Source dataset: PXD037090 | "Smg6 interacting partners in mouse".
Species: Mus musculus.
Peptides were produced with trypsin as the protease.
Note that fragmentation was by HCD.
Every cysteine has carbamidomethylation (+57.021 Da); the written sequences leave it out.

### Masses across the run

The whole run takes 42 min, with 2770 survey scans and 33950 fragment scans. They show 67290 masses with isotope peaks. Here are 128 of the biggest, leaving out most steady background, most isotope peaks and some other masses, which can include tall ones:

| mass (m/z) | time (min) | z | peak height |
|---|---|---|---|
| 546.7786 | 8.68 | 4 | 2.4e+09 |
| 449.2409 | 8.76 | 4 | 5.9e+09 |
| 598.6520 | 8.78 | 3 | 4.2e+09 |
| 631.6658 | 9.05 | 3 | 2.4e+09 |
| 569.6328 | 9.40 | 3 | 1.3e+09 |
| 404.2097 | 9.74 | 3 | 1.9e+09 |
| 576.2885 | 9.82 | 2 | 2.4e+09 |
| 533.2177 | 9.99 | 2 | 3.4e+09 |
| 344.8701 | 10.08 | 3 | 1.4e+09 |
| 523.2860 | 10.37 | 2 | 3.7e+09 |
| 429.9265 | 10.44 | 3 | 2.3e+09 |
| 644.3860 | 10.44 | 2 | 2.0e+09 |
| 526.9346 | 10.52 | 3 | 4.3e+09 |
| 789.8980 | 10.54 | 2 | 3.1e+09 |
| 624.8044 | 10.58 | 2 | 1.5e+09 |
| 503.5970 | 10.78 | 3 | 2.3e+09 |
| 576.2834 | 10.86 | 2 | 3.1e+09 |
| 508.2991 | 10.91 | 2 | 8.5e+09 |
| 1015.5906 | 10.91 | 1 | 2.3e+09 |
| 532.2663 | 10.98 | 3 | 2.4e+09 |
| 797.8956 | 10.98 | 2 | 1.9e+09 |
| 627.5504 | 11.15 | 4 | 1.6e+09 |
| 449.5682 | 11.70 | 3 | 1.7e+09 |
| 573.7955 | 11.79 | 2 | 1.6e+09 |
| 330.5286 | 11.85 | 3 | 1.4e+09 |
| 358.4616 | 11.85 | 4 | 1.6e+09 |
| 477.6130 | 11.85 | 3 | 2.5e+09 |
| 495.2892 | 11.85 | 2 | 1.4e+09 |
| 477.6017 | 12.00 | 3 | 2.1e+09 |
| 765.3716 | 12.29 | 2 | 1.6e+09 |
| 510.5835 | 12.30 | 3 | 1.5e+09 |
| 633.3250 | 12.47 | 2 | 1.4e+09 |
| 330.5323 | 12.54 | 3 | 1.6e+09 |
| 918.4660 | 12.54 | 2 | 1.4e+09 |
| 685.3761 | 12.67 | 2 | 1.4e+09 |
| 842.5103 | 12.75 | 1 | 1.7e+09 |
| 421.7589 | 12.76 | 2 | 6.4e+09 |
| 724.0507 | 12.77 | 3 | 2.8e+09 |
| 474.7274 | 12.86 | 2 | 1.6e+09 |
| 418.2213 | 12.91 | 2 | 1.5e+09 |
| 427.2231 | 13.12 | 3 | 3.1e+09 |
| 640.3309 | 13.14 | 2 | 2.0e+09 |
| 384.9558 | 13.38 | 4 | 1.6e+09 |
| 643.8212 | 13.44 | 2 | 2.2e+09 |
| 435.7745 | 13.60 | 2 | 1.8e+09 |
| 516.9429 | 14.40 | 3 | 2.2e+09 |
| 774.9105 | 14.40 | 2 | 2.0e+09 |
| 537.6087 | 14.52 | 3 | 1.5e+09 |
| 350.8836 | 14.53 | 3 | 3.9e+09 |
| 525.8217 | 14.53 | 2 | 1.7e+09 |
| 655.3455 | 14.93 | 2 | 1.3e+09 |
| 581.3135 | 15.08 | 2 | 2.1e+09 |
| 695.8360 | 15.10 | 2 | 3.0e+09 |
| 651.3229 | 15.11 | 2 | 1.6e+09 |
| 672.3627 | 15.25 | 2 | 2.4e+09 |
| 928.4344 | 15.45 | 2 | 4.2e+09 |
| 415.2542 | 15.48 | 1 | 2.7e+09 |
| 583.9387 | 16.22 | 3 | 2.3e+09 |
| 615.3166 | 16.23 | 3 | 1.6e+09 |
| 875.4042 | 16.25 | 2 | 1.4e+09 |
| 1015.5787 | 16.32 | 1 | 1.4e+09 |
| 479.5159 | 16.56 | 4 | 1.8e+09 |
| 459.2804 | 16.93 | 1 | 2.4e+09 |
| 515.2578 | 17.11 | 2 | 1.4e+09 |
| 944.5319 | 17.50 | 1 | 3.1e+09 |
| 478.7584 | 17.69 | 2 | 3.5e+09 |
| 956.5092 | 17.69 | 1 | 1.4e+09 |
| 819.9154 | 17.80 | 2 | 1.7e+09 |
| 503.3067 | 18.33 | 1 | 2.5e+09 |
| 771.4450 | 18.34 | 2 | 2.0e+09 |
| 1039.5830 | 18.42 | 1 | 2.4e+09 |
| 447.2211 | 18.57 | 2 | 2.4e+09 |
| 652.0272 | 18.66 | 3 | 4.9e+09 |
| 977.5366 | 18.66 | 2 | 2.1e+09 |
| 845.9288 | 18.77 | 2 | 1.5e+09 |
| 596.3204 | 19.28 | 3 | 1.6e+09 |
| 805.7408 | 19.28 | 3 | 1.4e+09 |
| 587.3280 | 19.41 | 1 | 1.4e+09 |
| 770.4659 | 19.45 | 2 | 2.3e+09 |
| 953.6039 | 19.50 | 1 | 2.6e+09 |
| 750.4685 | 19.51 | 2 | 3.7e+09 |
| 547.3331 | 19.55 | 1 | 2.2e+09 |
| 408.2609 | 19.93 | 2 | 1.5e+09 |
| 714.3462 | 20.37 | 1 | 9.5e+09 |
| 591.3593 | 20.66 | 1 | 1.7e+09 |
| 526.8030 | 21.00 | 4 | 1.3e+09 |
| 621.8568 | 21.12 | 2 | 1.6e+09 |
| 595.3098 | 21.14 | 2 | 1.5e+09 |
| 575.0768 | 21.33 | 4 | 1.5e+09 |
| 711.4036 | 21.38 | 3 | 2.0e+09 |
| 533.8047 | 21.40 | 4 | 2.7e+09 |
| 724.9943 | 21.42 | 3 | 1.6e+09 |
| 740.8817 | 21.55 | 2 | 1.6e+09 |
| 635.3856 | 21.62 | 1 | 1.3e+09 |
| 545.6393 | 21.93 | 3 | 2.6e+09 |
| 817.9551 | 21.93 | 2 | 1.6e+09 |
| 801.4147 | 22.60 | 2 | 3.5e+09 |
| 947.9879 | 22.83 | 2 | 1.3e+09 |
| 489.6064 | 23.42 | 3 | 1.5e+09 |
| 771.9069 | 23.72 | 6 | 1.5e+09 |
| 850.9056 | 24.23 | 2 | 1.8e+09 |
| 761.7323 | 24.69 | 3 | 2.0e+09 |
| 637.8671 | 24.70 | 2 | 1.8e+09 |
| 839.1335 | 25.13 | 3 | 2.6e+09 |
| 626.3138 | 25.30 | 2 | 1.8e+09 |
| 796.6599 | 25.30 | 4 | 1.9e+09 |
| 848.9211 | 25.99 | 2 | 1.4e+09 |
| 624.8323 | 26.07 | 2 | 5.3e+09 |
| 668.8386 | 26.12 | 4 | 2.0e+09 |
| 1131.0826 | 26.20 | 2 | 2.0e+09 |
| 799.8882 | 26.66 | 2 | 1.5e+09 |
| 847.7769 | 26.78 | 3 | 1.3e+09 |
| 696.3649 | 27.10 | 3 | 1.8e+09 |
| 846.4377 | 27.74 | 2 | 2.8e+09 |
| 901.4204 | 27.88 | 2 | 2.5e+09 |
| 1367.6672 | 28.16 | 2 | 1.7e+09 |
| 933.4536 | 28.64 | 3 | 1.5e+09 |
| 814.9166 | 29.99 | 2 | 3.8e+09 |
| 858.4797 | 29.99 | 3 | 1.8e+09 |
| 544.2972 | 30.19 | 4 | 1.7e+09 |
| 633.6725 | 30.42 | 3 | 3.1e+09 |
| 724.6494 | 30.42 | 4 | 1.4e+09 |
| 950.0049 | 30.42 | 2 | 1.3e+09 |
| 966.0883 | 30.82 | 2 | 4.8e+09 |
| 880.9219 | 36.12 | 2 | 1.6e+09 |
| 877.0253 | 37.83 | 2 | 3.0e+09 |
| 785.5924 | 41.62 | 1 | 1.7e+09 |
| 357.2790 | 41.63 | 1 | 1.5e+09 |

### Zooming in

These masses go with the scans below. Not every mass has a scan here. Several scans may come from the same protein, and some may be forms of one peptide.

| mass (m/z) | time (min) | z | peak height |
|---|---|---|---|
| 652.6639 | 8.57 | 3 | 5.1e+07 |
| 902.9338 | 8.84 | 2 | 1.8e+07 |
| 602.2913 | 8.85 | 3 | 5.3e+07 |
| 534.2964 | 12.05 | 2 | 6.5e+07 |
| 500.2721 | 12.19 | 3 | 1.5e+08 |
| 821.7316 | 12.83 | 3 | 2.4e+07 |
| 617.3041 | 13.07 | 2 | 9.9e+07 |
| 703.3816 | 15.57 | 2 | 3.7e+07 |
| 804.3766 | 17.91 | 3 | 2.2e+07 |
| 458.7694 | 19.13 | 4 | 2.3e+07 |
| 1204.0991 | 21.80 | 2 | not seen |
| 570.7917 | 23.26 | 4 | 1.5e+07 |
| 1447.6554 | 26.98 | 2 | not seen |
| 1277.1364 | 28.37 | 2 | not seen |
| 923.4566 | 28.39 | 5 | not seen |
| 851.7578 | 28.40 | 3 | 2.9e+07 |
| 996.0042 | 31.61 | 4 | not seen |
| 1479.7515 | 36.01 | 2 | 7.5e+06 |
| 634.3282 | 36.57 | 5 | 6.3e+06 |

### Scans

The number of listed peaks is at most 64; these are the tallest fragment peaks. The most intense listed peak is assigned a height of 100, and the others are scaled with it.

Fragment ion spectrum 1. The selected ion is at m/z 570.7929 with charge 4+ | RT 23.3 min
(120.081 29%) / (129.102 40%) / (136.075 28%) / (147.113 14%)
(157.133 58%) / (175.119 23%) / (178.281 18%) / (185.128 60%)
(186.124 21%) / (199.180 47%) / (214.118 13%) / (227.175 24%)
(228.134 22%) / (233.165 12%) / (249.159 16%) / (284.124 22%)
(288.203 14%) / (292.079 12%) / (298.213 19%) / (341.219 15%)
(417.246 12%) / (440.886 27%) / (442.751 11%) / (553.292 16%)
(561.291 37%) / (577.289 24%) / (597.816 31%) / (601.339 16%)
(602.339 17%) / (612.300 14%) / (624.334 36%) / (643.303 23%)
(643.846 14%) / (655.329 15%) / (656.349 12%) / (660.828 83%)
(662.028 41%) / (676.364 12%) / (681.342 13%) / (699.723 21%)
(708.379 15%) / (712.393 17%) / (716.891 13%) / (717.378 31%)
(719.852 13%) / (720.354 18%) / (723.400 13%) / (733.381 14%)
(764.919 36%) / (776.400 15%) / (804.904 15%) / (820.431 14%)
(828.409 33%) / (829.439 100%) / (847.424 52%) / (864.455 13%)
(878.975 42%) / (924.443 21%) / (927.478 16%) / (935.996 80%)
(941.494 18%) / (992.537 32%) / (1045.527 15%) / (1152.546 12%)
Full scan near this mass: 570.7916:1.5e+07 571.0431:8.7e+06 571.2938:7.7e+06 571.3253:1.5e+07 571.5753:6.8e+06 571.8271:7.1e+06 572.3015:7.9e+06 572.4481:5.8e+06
Identified fragments:
| m/z | ion |
|---|---|
| 175.12 | y1 |
| 924.44 | y7 |
| 1152.55 | y9 |
| 612.30 | y10^2 |
| 660.83 | y11^2 |
| 440.89 | y11^3 |
| 577.29 | b4 |
| 676.36 | b5 |
| 733.38 | b6 |
| 847.42 | b7 |
| 284.12 | int. PAD |
| 120.08 | F immonium |
Candidates, best first:
1) CRLFVGNLPADITEDEFKR (confidence 99%)
Protein: Splicing factor, proline- and glutamine-rich (Sfpq, Q8VIJ6)

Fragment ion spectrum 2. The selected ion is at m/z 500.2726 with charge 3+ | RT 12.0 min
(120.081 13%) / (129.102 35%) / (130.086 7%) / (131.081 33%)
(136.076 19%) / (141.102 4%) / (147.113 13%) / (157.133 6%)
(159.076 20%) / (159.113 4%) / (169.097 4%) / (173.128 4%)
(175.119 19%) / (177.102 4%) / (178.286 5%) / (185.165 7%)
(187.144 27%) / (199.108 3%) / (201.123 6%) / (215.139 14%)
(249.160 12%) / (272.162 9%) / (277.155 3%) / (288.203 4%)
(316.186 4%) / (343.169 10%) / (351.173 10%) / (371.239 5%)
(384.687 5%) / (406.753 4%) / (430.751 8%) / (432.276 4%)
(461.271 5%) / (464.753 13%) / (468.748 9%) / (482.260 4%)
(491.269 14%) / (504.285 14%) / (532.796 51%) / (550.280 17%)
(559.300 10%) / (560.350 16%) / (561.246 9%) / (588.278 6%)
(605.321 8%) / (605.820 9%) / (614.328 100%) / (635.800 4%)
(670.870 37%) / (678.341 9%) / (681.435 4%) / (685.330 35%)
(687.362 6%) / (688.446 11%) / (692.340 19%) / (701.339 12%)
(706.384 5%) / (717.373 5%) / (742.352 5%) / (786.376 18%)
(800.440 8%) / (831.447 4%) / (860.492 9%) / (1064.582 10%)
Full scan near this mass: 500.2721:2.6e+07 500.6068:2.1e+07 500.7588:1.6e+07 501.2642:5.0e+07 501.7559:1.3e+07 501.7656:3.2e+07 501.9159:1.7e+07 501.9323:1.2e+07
Identified fragments:
| m/z | ion |
|---|---|
| 147.11 | y1 |
| 560.35 | y5 |
| 688.45 | y6 |
| 860.49 | y8 |
| 430.75 | y8^2 |
| 504.29 | y9^2 |
| 1064.58 | y10 |
| 532.80 | y10^2 |
| 614.33 | y11^2 |
| 670.87 | y12^2 |
| 706.38 | y13^2 |
| 159.08 | b2 |
| 272.16 | b3 |
| 129.10 | y1-H2O |
| 130.09 | y1-NH3 |
| 605.32 | y11-H2O^2 |
| 605.82 | y11-NH3^2 |
| 131.08 | a2 |
| 173.13 | int. SL-CO |
| 201.12 | int. SL |
| 249.16 | int. IY-CO |
| 277.16 | int. IY |
| 120.08 | F immonium |
| 136.08 | Y immonium |
Candidates, best first:
1) SAIYGFGDKGSLRK (confidence 99%)
Protein: Saccharopine dehydrogenase-like oxidoreductase (Sccpdh, Q8R127)

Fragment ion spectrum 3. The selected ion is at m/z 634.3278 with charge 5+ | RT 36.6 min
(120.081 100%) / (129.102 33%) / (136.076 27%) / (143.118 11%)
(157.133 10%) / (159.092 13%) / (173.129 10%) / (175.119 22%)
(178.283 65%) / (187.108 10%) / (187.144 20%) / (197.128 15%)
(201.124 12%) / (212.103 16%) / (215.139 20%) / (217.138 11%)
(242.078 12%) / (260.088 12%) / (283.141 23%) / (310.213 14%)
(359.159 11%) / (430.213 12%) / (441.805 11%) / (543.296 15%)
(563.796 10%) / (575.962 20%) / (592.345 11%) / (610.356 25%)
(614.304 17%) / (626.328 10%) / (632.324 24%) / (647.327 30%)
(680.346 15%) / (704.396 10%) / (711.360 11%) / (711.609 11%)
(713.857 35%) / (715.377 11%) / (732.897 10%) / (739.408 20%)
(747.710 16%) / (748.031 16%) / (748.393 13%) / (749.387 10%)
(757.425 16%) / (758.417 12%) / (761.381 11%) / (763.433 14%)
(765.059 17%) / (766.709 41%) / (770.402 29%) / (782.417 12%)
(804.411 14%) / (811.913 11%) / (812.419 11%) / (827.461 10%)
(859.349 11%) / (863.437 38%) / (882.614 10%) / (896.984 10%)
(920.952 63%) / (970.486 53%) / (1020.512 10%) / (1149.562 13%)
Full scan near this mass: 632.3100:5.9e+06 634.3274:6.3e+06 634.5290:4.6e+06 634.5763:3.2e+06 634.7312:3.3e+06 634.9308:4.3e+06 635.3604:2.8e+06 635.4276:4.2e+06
Identified fragments:
| m/z | ion |
|---|---|
| 175.12 | y1 |
| 704.40 | y5 |
| 563.80 | y9^2 |
| 632.32 | y10^2 |
| 713.86 | y11^2 |
| 770.40 | y12^2 |
| 863.44 | y13^2 |
| 575.96 | y13^3 |
| 920.95 | y14^2 |
| 614.30 | y14^3 |
| 970.49 | y15^2 |
| 647.33 | y15^3 |
| 680.35 | y16^3 |
| 747.71 | y18^3 |
| 1149.56 | y19^2 |
| 766.71 | y19^3 |
| 804.41 | y20^3 |
| 215.14 | b2 |
| 610.36 | b6 |
| 757.43 | b7 |
| 761.38 | y12-H2O^2 |
| 197.13 | b2-H2O |
| 310.21 | b3-H2O |
| 592.35 | b6-H2O |
| 739.41 | b7-H2O |
| 187.14 | a2 |
| 212.10 | int. PN |
| 242.08 | int. GSD-H2O |
| 260.09 | int. GSD |
| 283.14 | int. PNA |
| 359.16 | int. GSDV |
| 430.21 | int. PNAF |
| 543.30 | int. PNAFL |
| 120.08 | F immonium |
| 136.08 | Y immonium |
| 159.09 | W immonium |
Candidates, best first:
1) ITIPNAFLGSDVVDWLYHHVEGFPERR (confidence 99%)
Protein: Segment polarity protein dishevelled homolog DVL-2 (Dvl2, Q60838)

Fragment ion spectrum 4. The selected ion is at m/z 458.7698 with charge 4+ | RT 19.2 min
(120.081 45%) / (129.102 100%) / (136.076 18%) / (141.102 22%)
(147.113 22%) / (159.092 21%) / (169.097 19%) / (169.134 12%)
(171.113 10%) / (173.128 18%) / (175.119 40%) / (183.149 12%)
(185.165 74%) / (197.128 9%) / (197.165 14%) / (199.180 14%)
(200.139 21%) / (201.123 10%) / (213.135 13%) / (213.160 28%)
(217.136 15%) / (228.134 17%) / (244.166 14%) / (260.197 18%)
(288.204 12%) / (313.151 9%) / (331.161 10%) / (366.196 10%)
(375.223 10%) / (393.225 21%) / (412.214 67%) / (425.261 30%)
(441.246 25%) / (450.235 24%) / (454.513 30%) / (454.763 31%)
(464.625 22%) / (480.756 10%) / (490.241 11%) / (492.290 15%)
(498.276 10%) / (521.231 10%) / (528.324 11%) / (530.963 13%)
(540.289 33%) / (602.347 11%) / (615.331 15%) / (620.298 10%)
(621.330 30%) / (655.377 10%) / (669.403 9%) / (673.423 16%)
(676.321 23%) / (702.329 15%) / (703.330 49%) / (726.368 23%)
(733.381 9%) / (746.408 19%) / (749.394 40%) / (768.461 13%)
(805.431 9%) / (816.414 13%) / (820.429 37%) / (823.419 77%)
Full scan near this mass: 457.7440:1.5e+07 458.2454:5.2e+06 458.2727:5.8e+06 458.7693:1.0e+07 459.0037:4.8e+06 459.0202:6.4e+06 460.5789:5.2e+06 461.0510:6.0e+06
Identified fragments:
| m/z | ion |
|---|---|
| 175.12 | y1 |
| 288.20 | y2 |
| 425.26 | y3 |
| 213.14 | y3^2 |
| 540.29 | y4 |
| 726.37 | y5 |
| 823.42 | y6 |
| 412.21 | y6^2 |
| 746.41 | y12^2 |
| 530.96 | y13^3 |
| 454.51 | p-NH3^4 |
| 159.09 | W immonium |
| 454.76 | p-NH3^4+i |
Candidates, best first:
1) KLVAEKLNIPWDHIR (confidence 99%)
Protein: L-aminoadipate-semialdehyde dehydrogenase-phosphopantetheinyl transferase (Aasdhppt, Q9CQF6)

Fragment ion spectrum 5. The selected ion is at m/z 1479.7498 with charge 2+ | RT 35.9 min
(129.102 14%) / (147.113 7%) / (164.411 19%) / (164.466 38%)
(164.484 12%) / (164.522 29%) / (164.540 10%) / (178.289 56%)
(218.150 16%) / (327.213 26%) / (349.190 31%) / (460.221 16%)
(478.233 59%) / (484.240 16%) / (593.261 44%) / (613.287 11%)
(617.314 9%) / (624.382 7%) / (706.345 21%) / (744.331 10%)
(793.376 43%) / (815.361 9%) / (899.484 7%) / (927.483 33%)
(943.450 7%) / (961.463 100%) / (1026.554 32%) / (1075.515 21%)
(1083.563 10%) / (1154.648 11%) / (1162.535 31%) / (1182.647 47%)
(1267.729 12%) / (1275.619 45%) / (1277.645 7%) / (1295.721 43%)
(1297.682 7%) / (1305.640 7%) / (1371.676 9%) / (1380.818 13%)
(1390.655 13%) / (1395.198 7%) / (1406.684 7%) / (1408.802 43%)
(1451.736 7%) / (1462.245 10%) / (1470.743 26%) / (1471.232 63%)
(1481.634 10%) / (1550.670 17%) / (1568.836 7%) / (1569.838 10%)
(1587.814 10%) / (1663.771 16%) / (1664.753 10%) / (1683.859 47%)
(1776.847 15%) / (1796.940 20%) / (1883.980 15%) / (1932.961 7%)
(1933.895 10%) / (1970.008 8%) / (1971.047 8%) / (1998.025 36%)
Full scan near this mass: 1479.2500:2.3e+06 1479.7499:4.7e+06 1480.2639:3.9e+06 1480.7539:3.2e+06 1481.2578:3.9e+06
Identified fragments:
| m/z | ion |
|---|---|
| 147.11 | y1 |
| 218.15 | y2 |
| 349.19 | y3 |
| 478.23 | y4 |
| 593.26 | y5 |
| 706.35 | y6 |
| 793.38 | y7 |
| 961.46 | y9 |
| 1075.52 | y10 |
| 1162.54 | y11 |
| 1275.62 | y12 |
| 1390.66 | y13 |
| 1550.67 | y14 |
| 1663.77 | y15 |
| 1776.85 | y16 |
| 1932.96 | y18 |
| 327.21 | b3 |
| 624.38 | b6 |
| 927.48 | b9 |
| 1026.55 | b10 |
| 1083.56 | b11 |
| 1182.65 | b12 |
| 1295.72 | b13 |
| 1408.80 | b14 |
| 1568.84 | b15 |
| 1683.86 | b16 |
| 1796.94 | b17 |
| 1883.98 | b18 |
| 1998.03 | b19 |
| 1305.64 | b25^2 |
| 1406.68 | b27^2 |
| 129.10 | y1-H2O |
| 460.22 | y4-H2O |
| 943.45 | y9-H2O |
| 1154.65 | a12 |
| 1267.73 | a13 |
| 1380.82 | a14 |
| 1470.74 | p-H2O^2 |
| 1471.23 | p-NH3^2 |
| 484.24 | int. PASLD |
| 1569.84 | b15+i |
Candidates, best first:
1) LGRPSLSSEVGVIICDISNPASLDEMAK (confidence 99%)
Protein: Saccharopine dehydrogenase-like oxidoreductase (Sccpdh, Q8R127)

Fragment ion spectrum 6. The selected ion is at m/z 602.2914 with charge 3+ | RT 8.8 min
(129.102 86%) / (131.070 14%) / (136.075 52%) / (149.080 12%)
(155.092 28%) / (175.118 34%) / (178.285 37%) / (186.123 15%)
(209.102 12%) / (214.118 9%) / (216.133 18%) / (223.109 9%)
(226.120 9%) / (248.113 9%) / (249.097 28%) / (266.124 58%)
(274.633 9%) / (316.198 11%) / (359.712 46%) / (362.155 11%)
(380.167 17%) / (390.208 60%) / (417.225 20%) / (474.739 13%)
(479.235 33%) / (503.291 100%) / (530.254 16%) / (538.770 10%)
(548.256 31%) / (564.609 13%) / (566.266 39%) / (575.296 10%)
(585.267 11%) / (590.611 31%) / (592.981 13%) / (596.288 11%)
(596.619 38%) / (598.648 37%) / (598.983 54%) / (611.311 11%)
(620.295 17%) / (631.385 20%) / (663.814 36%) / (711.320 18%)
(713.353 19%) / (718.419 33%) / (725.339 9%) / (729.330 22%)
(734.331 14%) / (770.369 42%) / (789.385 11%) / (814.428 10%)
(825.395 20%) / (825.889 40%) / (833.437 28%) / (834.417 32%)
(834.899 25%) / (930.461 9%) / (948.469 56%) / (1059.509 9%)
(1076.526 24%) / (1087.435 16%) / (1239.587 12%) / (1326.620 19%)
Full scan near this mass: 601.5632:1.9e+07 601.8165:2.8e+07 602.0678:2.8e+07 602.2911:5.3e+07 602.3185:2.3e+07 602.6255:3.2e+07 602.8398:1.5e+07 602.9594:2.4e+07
Identified fragments:
| m/z | ion |
|---|---|
| 175.12 | y1 |
| 390.21 | y3 |
| 503.29 | y4 |
| 631.39 | y5 |
| 316.20 | y5^2 |
| 718.42 | y6 |
| 359.71 | y6^2 |
| 833.44 | y7 |
| 417.23 | y7^2 |
| 948.47 | y8 |
| 474.74 | y8^2 |
| 1076.53 | y9 |
| 538.77 | y9^2 |
| 1239.59 | y10 |
| 620.30 | y10^2 |
| 1326.62 | y11 |
| 663.81 | y11^2 |
| 713.35 | y12^2 |
| 770.37 | y13^2 |
| 266.12 | b2 |
| 380.17 | b3 |
| 479.24 | b4 |
| 566.27 | b5 |
| 729.33 | b6 |
| 1087.44 | b9 |
| 930.46 | y8-H2O |
| 1059.51 | y9-NH3 |
| 530.25 | y9-NH3^2 |
| 825.40 | y14-H2O^2 |
| 825.89 | y14-NH3^2 |
| 248.11 | b2-H2O |
| 249.10 | b2-NH3 |
| 362.16 | b3-H2O |
| 548.26 | b5-H2O |
| 274.63 | b5-H2O^2 |
| 711.32 | b6-H2O |
| 596.29 | p-H2O^3 |
| 186.12 | int. NV-CO |
| 214.12 | int. NV |
| 216.13 | int. SK |
| 136.08 | Y immonium |
Candidates, best first:
1) HQNVSYQDDSKLSQR (confidence 99%)
Protein: L-aminoadipate-semialdehyde dehydrogenase-phosphopantetheinyl transferase (Aasdhppt, Q9CQF6)

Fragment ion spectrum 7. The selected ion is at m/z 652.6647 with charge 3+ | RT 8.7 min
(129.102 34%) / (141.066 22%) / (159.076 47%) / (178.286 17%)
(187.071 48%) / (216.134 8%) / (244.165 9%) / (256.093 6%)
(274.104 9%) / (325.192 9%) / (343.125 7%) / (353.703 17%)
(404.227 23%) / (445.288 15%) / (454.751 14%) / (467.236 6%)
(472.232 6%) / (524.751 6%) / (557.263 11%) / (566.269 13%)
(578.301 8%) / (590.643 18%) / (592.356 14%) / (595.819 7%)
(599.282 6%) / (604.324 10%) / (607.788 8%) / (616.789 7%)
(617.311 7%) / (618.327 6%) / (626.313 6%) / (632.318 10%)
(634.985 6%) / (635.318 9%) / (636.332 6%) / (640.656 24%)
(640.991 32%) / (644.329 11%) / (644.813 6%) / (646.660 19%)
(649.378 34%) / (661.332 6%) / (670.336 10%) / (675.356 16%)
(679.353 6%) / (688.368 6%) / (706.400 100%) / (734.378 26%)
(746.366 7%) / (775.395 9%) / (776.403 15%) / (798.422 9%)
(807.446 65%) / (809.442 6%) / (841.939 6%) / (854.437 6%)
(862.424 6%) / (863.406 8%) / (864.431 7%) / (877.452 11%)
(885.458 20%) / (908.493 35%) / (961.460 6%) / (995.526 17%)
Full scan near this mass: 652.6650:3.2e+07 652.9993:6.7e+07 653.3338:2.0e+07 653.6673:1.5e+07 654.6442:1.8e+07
Identified fragments: none
Candidates, best first: none found

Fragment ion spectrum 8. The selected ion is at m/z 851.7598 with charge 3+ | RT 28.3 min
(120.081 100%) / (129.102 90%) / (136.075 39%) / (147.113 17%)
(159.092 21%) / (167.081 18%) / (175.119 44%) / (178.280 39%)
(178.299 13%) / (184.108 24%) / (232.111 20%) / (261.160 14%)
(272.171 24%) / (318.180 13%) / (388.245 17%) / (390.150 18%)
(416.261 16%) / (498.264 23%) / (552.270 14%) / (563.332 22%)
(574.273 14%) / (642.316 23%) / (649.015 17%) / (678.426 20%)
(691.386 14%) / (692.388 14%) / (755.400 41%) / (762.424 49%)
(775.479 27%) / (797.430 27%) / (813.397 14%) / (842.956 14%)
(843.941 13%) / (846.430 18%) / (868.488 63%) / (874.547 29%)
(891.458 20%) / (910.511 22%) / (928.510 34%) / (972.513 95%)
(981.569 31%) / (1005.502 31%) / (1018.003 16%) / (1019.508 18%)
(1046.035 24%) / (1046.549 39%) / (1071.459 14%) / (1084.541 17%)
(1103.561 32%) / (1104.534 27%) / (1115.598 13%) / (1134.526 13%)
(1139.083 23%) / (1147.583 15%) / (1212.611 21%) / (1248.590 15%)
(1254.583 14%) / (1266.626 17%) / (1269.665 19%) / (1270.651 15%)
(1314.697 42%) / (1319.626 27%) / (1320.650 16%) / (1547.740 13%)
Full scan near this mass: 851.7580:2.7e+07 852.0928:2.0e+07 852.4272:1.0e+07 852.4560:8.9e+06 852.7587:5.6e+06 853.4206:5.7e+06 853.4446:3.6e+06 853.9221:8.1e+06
Identified fragments:
| m/z | ion |
|---|---|
| 175.12 | y1 |
| 416.26 | y3 |
| 563.33 | y4 |
| 691.39 | y5 |
| 762.42 | y6 |
| 891.46 | y7 |
| 1005.50 | y8 |
| 1248.59 | y10 |
| 1319.63 | y11 |
| 1547.74 | y13 |
| 1147.58 | y19^2 |
| 390.15 | b3-NH3 |
| 574.27 | b5-NH3 |
| 552.27 | b9-H2O^2 |
| 232.11 | a2 |
| 120.08 | F immonium |
| 159.09 | W immonium |
Candidates, best first:
1) QMFLATWKDIANENEAQFQIR (confidence 99%)
Protein: AP-1 complex subunit beta-1 (Ap1b1, O35643)

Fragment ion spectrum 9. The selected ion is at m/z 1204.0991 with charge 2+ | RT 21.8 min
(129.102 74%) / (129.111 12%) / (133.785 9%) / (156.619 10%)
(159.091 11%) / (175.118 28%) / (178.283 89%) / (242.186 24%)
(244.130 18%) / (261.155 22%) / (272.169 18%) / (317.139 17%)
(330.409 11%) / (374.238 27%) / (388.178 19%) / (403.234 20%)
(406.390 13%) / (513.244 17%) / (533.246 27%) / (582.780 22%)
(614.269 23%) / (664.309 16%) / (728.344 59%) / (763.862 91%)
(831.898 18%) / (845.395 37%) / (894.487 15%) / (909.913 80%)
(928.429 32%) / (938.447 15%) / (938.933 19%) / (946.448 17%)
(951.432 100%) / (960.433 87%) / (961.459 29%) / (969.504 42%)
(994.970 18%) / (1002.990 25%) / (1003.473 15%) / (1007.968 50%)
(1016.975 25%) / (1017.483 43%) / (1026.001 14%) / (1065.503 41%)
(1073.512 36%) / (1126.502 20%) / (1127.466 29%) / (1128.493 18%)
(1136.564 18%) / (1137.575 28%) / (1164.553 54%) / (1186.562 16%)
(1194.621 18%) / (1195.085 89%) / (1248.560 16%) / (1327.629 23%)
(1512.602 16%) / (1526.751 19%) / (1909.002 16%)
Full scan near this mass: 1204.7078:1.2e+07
Identified fragments:
| m/z | ion |
|---|---|
| 261.16 | y2 |
| 374.24 | y3 |
| 317.14 | b2 |
| 388.18 | b3 |
| 614.27 | b5 |
| 928.43 | b8 |
| 1065.50 | b9 |
| 1164.55 | b10 |
| 582.78 | b10^2 |
| 1327.63 | b11 |
| 664.31 | b11^2 |
| 728.34 | b12^2 |
| 763.86 | b13^2 |
| 845.40 | b14^2 |
| 909.91 | b15^2 |
| 960.43 | b16^2 |
| 1016.98 | b17^2 |
| 1073.51 | b18^2 |
| 1137.58 | b19^2 |
| 244.13 | y2-NH3 |
| 951.43 | b16-H2O^2 |
| 1007.97 | b17-H2O^2 |
| 1136.56 | a10 |
| 1195.09 | p-NH3^2 |
| 242.19 | int. LK |
| 1017.48 | b17^2+i |
Candidates, best first:
1) CRAPEVSQHVYQAYETILKN at M+1 (confidence 99%)
Protein: AP-1 complex subunit beta-1 (Ap1b1, O35643)

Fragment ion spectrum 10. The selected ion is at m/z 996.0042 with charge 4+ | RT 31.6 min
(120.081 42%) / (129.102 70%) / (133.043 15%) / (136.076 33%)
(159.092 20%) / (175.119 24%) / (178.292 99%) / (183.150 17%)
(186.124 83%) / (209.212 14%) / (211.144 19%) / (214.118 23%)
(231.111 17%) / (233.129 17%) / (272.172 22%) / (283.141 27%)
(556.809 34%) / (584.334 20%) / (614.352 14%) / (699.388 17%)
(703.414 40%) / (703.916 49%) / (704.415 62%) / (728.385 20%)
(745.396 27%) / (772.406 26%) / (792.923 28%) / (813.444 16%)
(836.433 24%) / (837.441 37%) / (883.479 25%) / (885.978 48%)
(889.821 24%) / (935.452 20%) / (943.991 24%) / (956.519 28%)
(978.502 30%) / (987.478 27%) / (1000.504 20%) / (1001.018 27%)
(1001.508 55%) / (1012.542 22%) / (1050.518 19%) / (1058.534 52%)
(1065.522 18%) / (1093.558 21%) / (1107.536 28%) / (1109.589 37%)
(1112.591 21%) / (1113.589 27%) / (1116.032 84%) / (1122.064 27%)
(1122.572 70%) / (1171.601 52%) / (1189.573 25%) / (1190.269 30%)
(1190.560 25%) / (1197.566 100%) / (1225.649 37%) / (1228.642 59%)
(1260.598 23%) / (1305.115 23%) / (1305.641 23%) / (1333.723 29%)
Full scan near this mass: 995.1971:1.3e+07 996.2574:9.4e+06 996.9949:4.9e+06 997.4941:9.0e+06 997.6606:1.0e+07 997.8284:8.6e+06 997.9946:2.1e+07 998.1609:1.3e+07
Identified fragments:
| m/z | ion |
|---|---|
| 556.81 | y9^2 |
| 792.92 | y13^2 |
| 836.43 | y14^2 |
| 885.98 | y15^2 |
| 1001.02 | y17^2 |
| 1058.53 | y18^2 |
| 1116.03 | y19^2 |
| 1197.57 | y20^2 |
| 1189.57 | y31^3 |
| 214.12 | b2 |
| 584.33 | b6 |
| 129.10 | y1-H2O |
| 1107.54 | y19-NH3^2 |
| 283.14 | b3-H2O |
| 728.39 | b14-H2O^2 |
| 186.12 | a2 |
| 120.08 | F immonium |
| 136.08 | Y immonium |
Candidates, best first:
1) NVSIGIVGKDLEFTIYDDDDVSPFLDGLEERPQRK at M+1 (confidence 90%)
Protein: Proteasome subunit alpha type-1 (Psma1, Q9R1P4)

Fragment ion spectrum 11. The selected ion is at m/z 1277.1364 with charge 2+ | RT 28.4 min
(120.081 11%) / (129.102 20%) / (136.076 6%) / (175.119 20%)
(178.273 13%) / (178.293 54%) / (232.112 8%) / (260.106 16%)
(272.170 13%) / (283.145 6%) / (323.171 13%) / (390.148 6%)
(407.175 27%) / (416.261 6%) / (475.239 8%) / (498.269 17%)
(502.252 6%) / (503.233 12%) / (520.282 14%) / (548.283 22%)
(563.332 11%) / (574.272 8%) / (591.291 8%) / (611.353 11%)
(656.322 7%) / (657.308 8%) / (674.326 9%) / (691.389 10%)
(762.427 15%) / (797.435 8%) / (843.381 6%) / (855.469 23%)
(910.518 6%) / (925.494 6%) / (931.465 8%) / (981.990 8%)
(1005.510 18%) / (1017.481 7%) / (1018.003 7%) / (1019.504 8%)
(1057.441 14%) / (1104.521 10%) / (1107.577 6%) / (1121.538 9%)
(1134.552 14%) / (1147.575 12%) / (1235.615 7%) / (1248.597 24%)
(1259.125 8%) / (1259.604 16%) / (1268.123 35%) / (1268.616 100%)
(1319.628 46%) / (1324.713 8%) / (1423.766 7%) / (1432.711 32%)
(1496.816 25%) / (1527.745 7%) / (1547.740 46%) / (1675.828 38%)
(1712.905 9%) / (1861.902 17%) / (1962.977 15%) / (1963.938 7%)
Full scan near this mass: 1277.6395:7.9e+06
Same neutral mass as scan 8, in a different charge state and at about the same time. The peaks in common include scan 8's y4, y5, y6, y8, y10, y11, y13 and y19^2.
Identified fragments:
| m/z | ion |
|---|---|
| 175.12 | y1 |
| 416.26 | y3 |
| 563.33 | y4 |
| 691.39 | y5 |
| 762.43 | y6 |
| 1005.51 | y8 |
| 1134.55 | y9 |
| 1248.60 | y10 |
| 1319.63 | y11 |
| 1432.71 | y12 |
| 1547.74 | y13 |
| 1675.83 | y14 |
| 1861.90 | y15 |
| 931.47 | y15^2 |
| 1962.98 | y16 |
| 981.99 | y16^2 |
| 1147.58 | y19^2 |
| 260.11 | b2 |
| 407.18 | b3 |
| 591.29 | b5 |
| 1121.54 | b9 |
| 390.15 | b3-NH3 |
| 502.25 | b4-H2O |
| 503.23 | b4-NH3 |
| 574.27 | b5-NH3 |
| 674.33 | b6-H2O |
| 1104.52 | b9-NH3 |
| 232.11 | a2 |
| 1268.12 | p-H2O^2 |
| 1268.62 | p-NH3^2 |
| 120.08 | F immonium |
Candidates, best first:
1) QMFLATWKDIANENEAQFQIR (confidence 99%)
Protein: AP-1 complex subunit beta-1 (Ap1b1, O35643)

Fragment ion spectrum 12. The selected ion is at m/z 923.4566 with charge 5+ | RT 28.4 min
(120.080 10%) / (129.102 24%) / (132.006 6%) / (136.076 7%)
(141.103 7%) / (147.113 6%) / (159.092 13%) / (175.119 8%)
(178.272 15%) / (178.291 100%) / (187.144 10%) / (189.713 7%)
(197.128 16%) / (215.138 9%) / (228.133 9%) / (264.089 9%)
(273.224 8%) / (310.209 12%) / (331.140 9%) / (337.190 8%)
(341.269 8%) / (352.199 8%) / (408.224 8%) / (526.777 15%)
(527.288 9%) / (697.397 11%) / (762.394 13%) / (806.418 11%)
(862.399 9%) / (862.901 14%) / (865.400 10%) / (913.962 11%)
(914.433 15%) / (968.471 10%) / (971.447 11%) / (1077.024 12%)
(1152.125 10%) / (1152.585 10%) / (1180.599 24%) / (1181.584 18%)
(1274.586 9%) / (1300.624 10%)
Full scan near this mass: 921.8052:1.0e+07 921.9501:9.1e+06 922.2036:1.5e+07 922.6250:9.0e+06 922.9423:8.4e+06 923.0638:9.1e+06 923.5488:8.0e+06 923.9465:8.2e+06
Identified fragments: none
Candidates, best first: unidentified

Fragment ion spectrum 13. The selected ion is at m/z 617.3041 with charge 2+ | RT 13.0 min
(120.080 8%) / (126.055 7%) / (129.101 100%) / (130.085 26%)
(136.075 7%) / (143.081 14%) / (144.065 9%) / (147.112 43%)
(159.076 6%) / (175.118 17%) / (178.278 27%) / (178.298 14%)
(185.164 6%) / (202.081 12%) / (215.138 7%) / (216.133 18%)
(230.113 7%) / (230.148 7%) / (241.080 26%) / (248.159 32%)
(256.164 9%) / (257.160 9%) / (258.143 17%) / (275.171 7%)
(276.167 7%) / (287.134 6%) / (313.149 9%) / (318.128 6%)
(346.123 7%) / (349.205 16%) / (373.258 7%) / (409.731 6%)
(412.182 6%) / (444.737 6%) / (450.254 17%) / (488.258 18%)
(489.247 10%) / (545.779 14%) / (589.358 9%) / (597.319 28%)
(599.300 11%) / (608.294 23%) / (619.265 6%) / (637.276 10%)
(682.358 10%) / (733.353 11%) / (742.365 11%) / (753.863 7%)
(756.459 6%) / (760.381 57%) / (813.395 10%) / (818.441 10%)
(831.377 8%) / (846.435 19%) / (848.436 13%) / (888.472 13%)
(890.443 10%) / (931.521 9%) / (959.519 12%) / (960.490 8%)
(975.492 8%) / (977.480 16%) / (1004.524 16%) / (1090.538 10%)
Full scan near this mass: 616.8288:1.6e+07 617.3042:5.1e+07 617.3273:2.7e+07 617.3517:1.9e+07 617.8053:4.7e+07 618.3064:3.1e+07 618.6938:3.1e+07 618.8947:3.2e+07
Identified fragments:
| m/z | ion |
|---|---|
| 147.11 | y1 |
| 248.16 | y2 |
| 349.21 | y3 |
| 450.25 | y4 |
| 597.32 | y5 |
| 760.38 | y6 |
| 888.47 | y7 |
| 444.74 | y7^2 |
| 975.49 | y8 |
| 488.26 | y8^2 |
| 1090.54 | y9 |
| 545.78 | y9^2 |
| 144.07 | b1 |
| 346.12 | b3 |
| 637.28 | b5 |
| 129.10 | y1-H2O |
| 130.09 | y1-NH3 |
| 230.15 | y2-H2O |
| 742.37 | y6-H2O |
| 241.08 | b2-H2O |
| 619.27 | b5-H2O |
| 318.13 | a3 |
| 608.29 | p-H2O^2 |
| 216.13 | int. SK |
| 412.18 | int. YFT |
| 120.08 | F immonium |
| 136.08 | Y immonium |
Candidates, best first:
1) (+42.01)-TDSKYFTTTK (confidence 99%)
Protein: AP-1 complex subunit beta-1 (Ap1b1, O35643)

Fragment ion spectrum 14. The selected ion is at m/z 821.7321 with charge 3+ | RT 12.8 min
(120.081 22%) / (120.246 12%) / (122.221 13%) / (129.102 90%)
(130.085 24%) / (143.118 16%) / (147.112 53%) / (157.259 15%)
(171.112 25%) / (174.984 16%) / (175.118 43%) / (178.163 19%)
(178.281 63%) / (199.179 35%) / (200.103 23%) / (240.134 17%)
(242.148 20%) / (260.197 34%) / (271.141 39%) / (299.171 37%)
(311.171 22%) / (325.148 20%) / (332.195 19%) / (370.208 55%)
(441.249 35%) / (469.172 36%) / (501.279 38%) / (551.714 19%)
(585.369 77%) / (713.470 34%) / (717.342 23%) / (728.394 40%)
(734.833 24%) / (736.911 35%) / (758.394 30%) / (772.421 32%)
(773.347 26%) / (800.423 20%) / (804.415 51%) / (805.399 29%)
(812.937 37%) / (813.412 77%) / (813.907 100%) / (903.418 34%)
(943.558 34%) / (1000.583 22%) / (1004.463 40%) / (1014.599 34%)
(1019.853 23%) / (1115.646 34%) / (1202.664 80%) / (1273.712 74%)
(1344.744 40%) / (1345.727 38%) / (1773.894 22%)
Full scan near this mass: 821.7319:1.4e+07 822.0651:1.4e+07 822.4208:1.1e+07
Identified fragments: none
Candidates, best first: no confident match

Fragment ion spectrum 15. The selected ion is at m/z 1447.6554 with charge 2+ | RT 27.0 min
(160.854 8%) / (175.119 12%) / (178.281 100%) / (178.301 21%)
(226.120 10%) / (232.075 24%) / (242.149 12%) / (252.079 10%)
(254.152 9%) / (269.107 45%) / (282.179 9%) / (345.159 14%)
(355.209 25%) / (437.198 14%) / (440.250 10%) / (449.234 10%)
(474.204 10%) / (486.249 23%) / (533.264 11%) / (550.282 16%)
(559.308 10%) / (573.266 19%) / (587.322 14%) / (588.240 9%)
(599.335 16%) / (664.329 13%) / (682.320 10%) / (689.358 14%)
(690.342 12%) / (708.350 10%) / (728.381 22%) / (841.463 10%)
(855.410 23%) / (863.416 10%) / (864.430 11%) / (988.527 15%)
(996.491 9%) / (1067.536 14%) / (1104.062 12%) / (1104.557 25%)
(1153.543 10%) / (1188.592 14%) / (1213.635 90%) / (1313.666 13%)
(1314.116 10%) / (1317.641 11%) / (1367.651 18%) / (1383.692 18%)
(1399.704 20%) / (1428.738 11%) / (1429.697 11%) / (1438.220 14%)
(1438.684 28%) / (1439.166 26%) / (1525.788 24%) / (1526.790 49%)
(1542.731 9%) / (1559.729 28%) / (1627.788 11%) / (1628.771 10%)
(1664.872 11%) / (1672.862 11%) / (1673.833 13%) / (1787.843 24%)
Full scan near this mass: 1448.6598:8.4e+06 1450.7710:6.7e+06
Identified fragments:
| m/z | ion |
|---|---|
| 355.21 | y3 |
| 486.25 | y4 |
| 599.34 | y5 |
| 728.38 | y6 |
| 841.46 | y7 |
| 988.53 | y8 |
| 1213.64 | y10 |
| 1399.70 | y12 |
| 1559.73 | y13 |
| 1787.84 | y15 |
| 1153.54 | y20^2 |
| 232.08 | b2 |
| 345.16 | b3 |
| 474.20 | b4 |
| 588.24 | b5 |
| 1542.73 | y13-NH3 |
Candidates, best first:
1) ACIENGTSCIDICGEPQFLELMHAK at M+1 (confidence 99%)
Protein: Saccharopine dehydrogenase-like oxidoreductase (Sccpdh, Q8R127)

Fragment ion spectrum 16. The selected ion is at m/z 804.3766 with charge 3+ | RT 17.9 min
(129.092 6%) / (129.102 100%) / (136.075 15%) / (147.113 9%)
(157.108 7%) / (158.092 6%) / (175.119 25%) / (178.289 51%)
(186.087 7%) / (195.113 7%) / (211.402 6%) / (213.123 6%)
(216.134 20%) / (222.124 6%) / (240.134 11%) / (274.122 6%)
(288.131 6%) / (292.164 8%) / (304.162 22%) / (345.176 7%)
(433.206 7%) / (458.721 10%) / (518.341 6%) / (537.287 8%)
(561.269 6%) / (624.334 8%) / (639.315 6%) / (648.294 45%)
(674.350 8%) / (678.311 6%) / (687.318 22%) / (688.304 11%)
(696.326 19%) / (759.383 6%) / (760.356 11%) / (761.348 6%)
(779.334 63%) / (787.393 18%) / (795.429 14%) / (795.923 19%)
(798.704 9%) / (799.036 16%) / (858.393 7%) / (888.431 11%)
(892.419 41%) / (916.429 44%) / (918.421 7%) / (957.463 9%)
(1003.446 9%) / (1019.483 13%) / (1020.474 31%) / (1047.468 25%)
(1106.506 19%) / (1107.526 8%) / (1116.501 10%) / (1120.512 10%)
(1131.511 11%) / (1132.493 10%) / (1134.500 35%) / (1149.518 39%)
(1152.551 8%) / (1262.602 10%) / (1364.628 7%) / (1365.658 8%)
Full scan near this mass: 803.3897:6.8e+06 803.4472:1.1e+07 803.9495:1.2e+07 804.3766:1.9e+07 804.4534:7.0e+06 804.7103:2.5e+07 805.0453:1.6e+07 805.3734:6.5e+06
Identified fragments:
| m/z | ion |
|---|---|
| 175.12 | y1 |
| 304.16 | y2 |
| 433.21 | y3 |
| 561.27 | y4 |
| 648.29 | y5 |
| 779.33 | y6 |
| 892.42 | y7 |
| 1020.47 | y8 |
| 1149.52 | y9 |
| 639.32 | y10^2 |
| 1364.63 | y11 |
| 537.29 | b4 |
| 624.33 | b5 |
| 787.39 | b6 |
| 916.43 | b7 |
| 458.72 | b7^2 |
| 1047.47 | b8 |
| 1134.50 | b9 |
| 1262.60 | b10 |
| 696.33 | b11^2 |
| 760.36 | b12^2 |
| 157.11 | y1-H2O |
| 158.09 | y1-NH3 |
| 1003.45 | y8-NH3 |
| 1131.51 | y9-H2O |
| 1132.49 | y9-NH3 |
| 1116.50 | b9-H2O |
| 687.32 | b11-H2O^2 |
| 888.43 | a7 |
| 1019.48 | a8 |
| 1106.51 | a9 |
| 798.70 | p-NH3^3 |
| 195.11 | int. PP |
| 216.13 | int. SK |
| 345.18 | int. SKE |
| 136.08 | Y immonium |
| 799.04 | p-NH3^3+i |
Candidates, best first:
1) RPPWSYEMSKEQLMSQEER (confidence 99%)
Protein: Guanine nucleotide-binding protein-like 1 (Gnl1, P36916)

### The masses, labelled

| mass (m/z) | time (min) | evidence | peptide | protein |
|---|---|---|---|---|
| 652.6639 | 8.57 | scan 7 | unknown | - |
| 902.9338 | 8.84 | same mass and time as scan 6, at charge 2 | HQNVSYQDDSKLSQR | Aasdhppt |
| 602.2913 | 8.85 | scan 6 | HQNVSYQDDSKLSQR | Aasdhppt |
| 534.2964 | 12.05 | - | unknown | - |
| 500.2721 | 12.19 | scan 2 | SAIYGFGDKGSLRK | Sccpdh |
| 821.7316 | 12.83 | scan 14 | unknown | - |
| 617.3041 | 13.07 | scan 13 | (+42.01)-TDSKYFTTTK | Ap1b1 |
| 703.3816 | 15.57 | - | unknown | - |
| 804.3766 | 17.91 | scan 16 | RPPWSYEMSKEQLMSQEER | Gnl1 |
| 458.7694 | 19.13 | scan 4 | KLVAEKLNIPWDHIR | Aasdhppt |
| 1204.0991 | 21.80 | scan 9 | CRAPEVSQHVYQAYETILKN at M+1 | Ap1b1 |
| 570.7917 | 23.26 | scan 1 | CRLFVGNLPADITEDEFKR | Sfpq |
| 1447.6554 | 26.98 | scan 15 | ACIENGTSCIDICGEPQFLELMHAK at M+1 | Sccpdh |
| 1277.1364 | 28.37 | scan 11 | QMFLATWKDIANENEAQFQIR | Ap1b1 |
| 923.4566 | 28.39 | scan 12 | unknown | - |
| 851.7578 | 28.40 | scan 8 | QMFLATWKDIANENEAQFQIR | Ap1b1 |
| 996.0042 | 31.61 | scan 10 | NVSIGIVGKDLEFTIYDDDDVSPFLDGLEERPQRK at M+1 | Psma1 |
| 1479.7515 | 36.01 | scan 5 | LGRPSLSSEVGVIICDISNPASLDEMAK | Sccpdh |
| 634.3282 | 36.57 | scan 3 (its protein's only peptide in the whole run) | ITIPNAFLGSDVVDWLYHHVEGFPERR | Dvl2 (rests on one peptide) |

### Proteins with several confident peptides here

- Scans 2, 5 and 15: 3 peptides of Saccharopine dehydrogenase-like oxidoreductase (Sccpdh, Q8R127). These scans cover residues 63-90, 112-136 and 199-212 of its 429 residues.
- Scans 4 and 6: 2 peptides of L-aminoadipate-semialdehyde dehydrogenase-phosphopantetheinyl transferase (Aasdhppt, Q9CQF6). These scans cover residues 69-83 and 253-267 of its 309 residues.
- Scans 8, 9, 11 and 13: 3 peptides of AP-1 complex subunit beta-1 (Ap1b1, O35643). These scans cover residues 2-11, 841-861 and 924-943 of its 943 residues.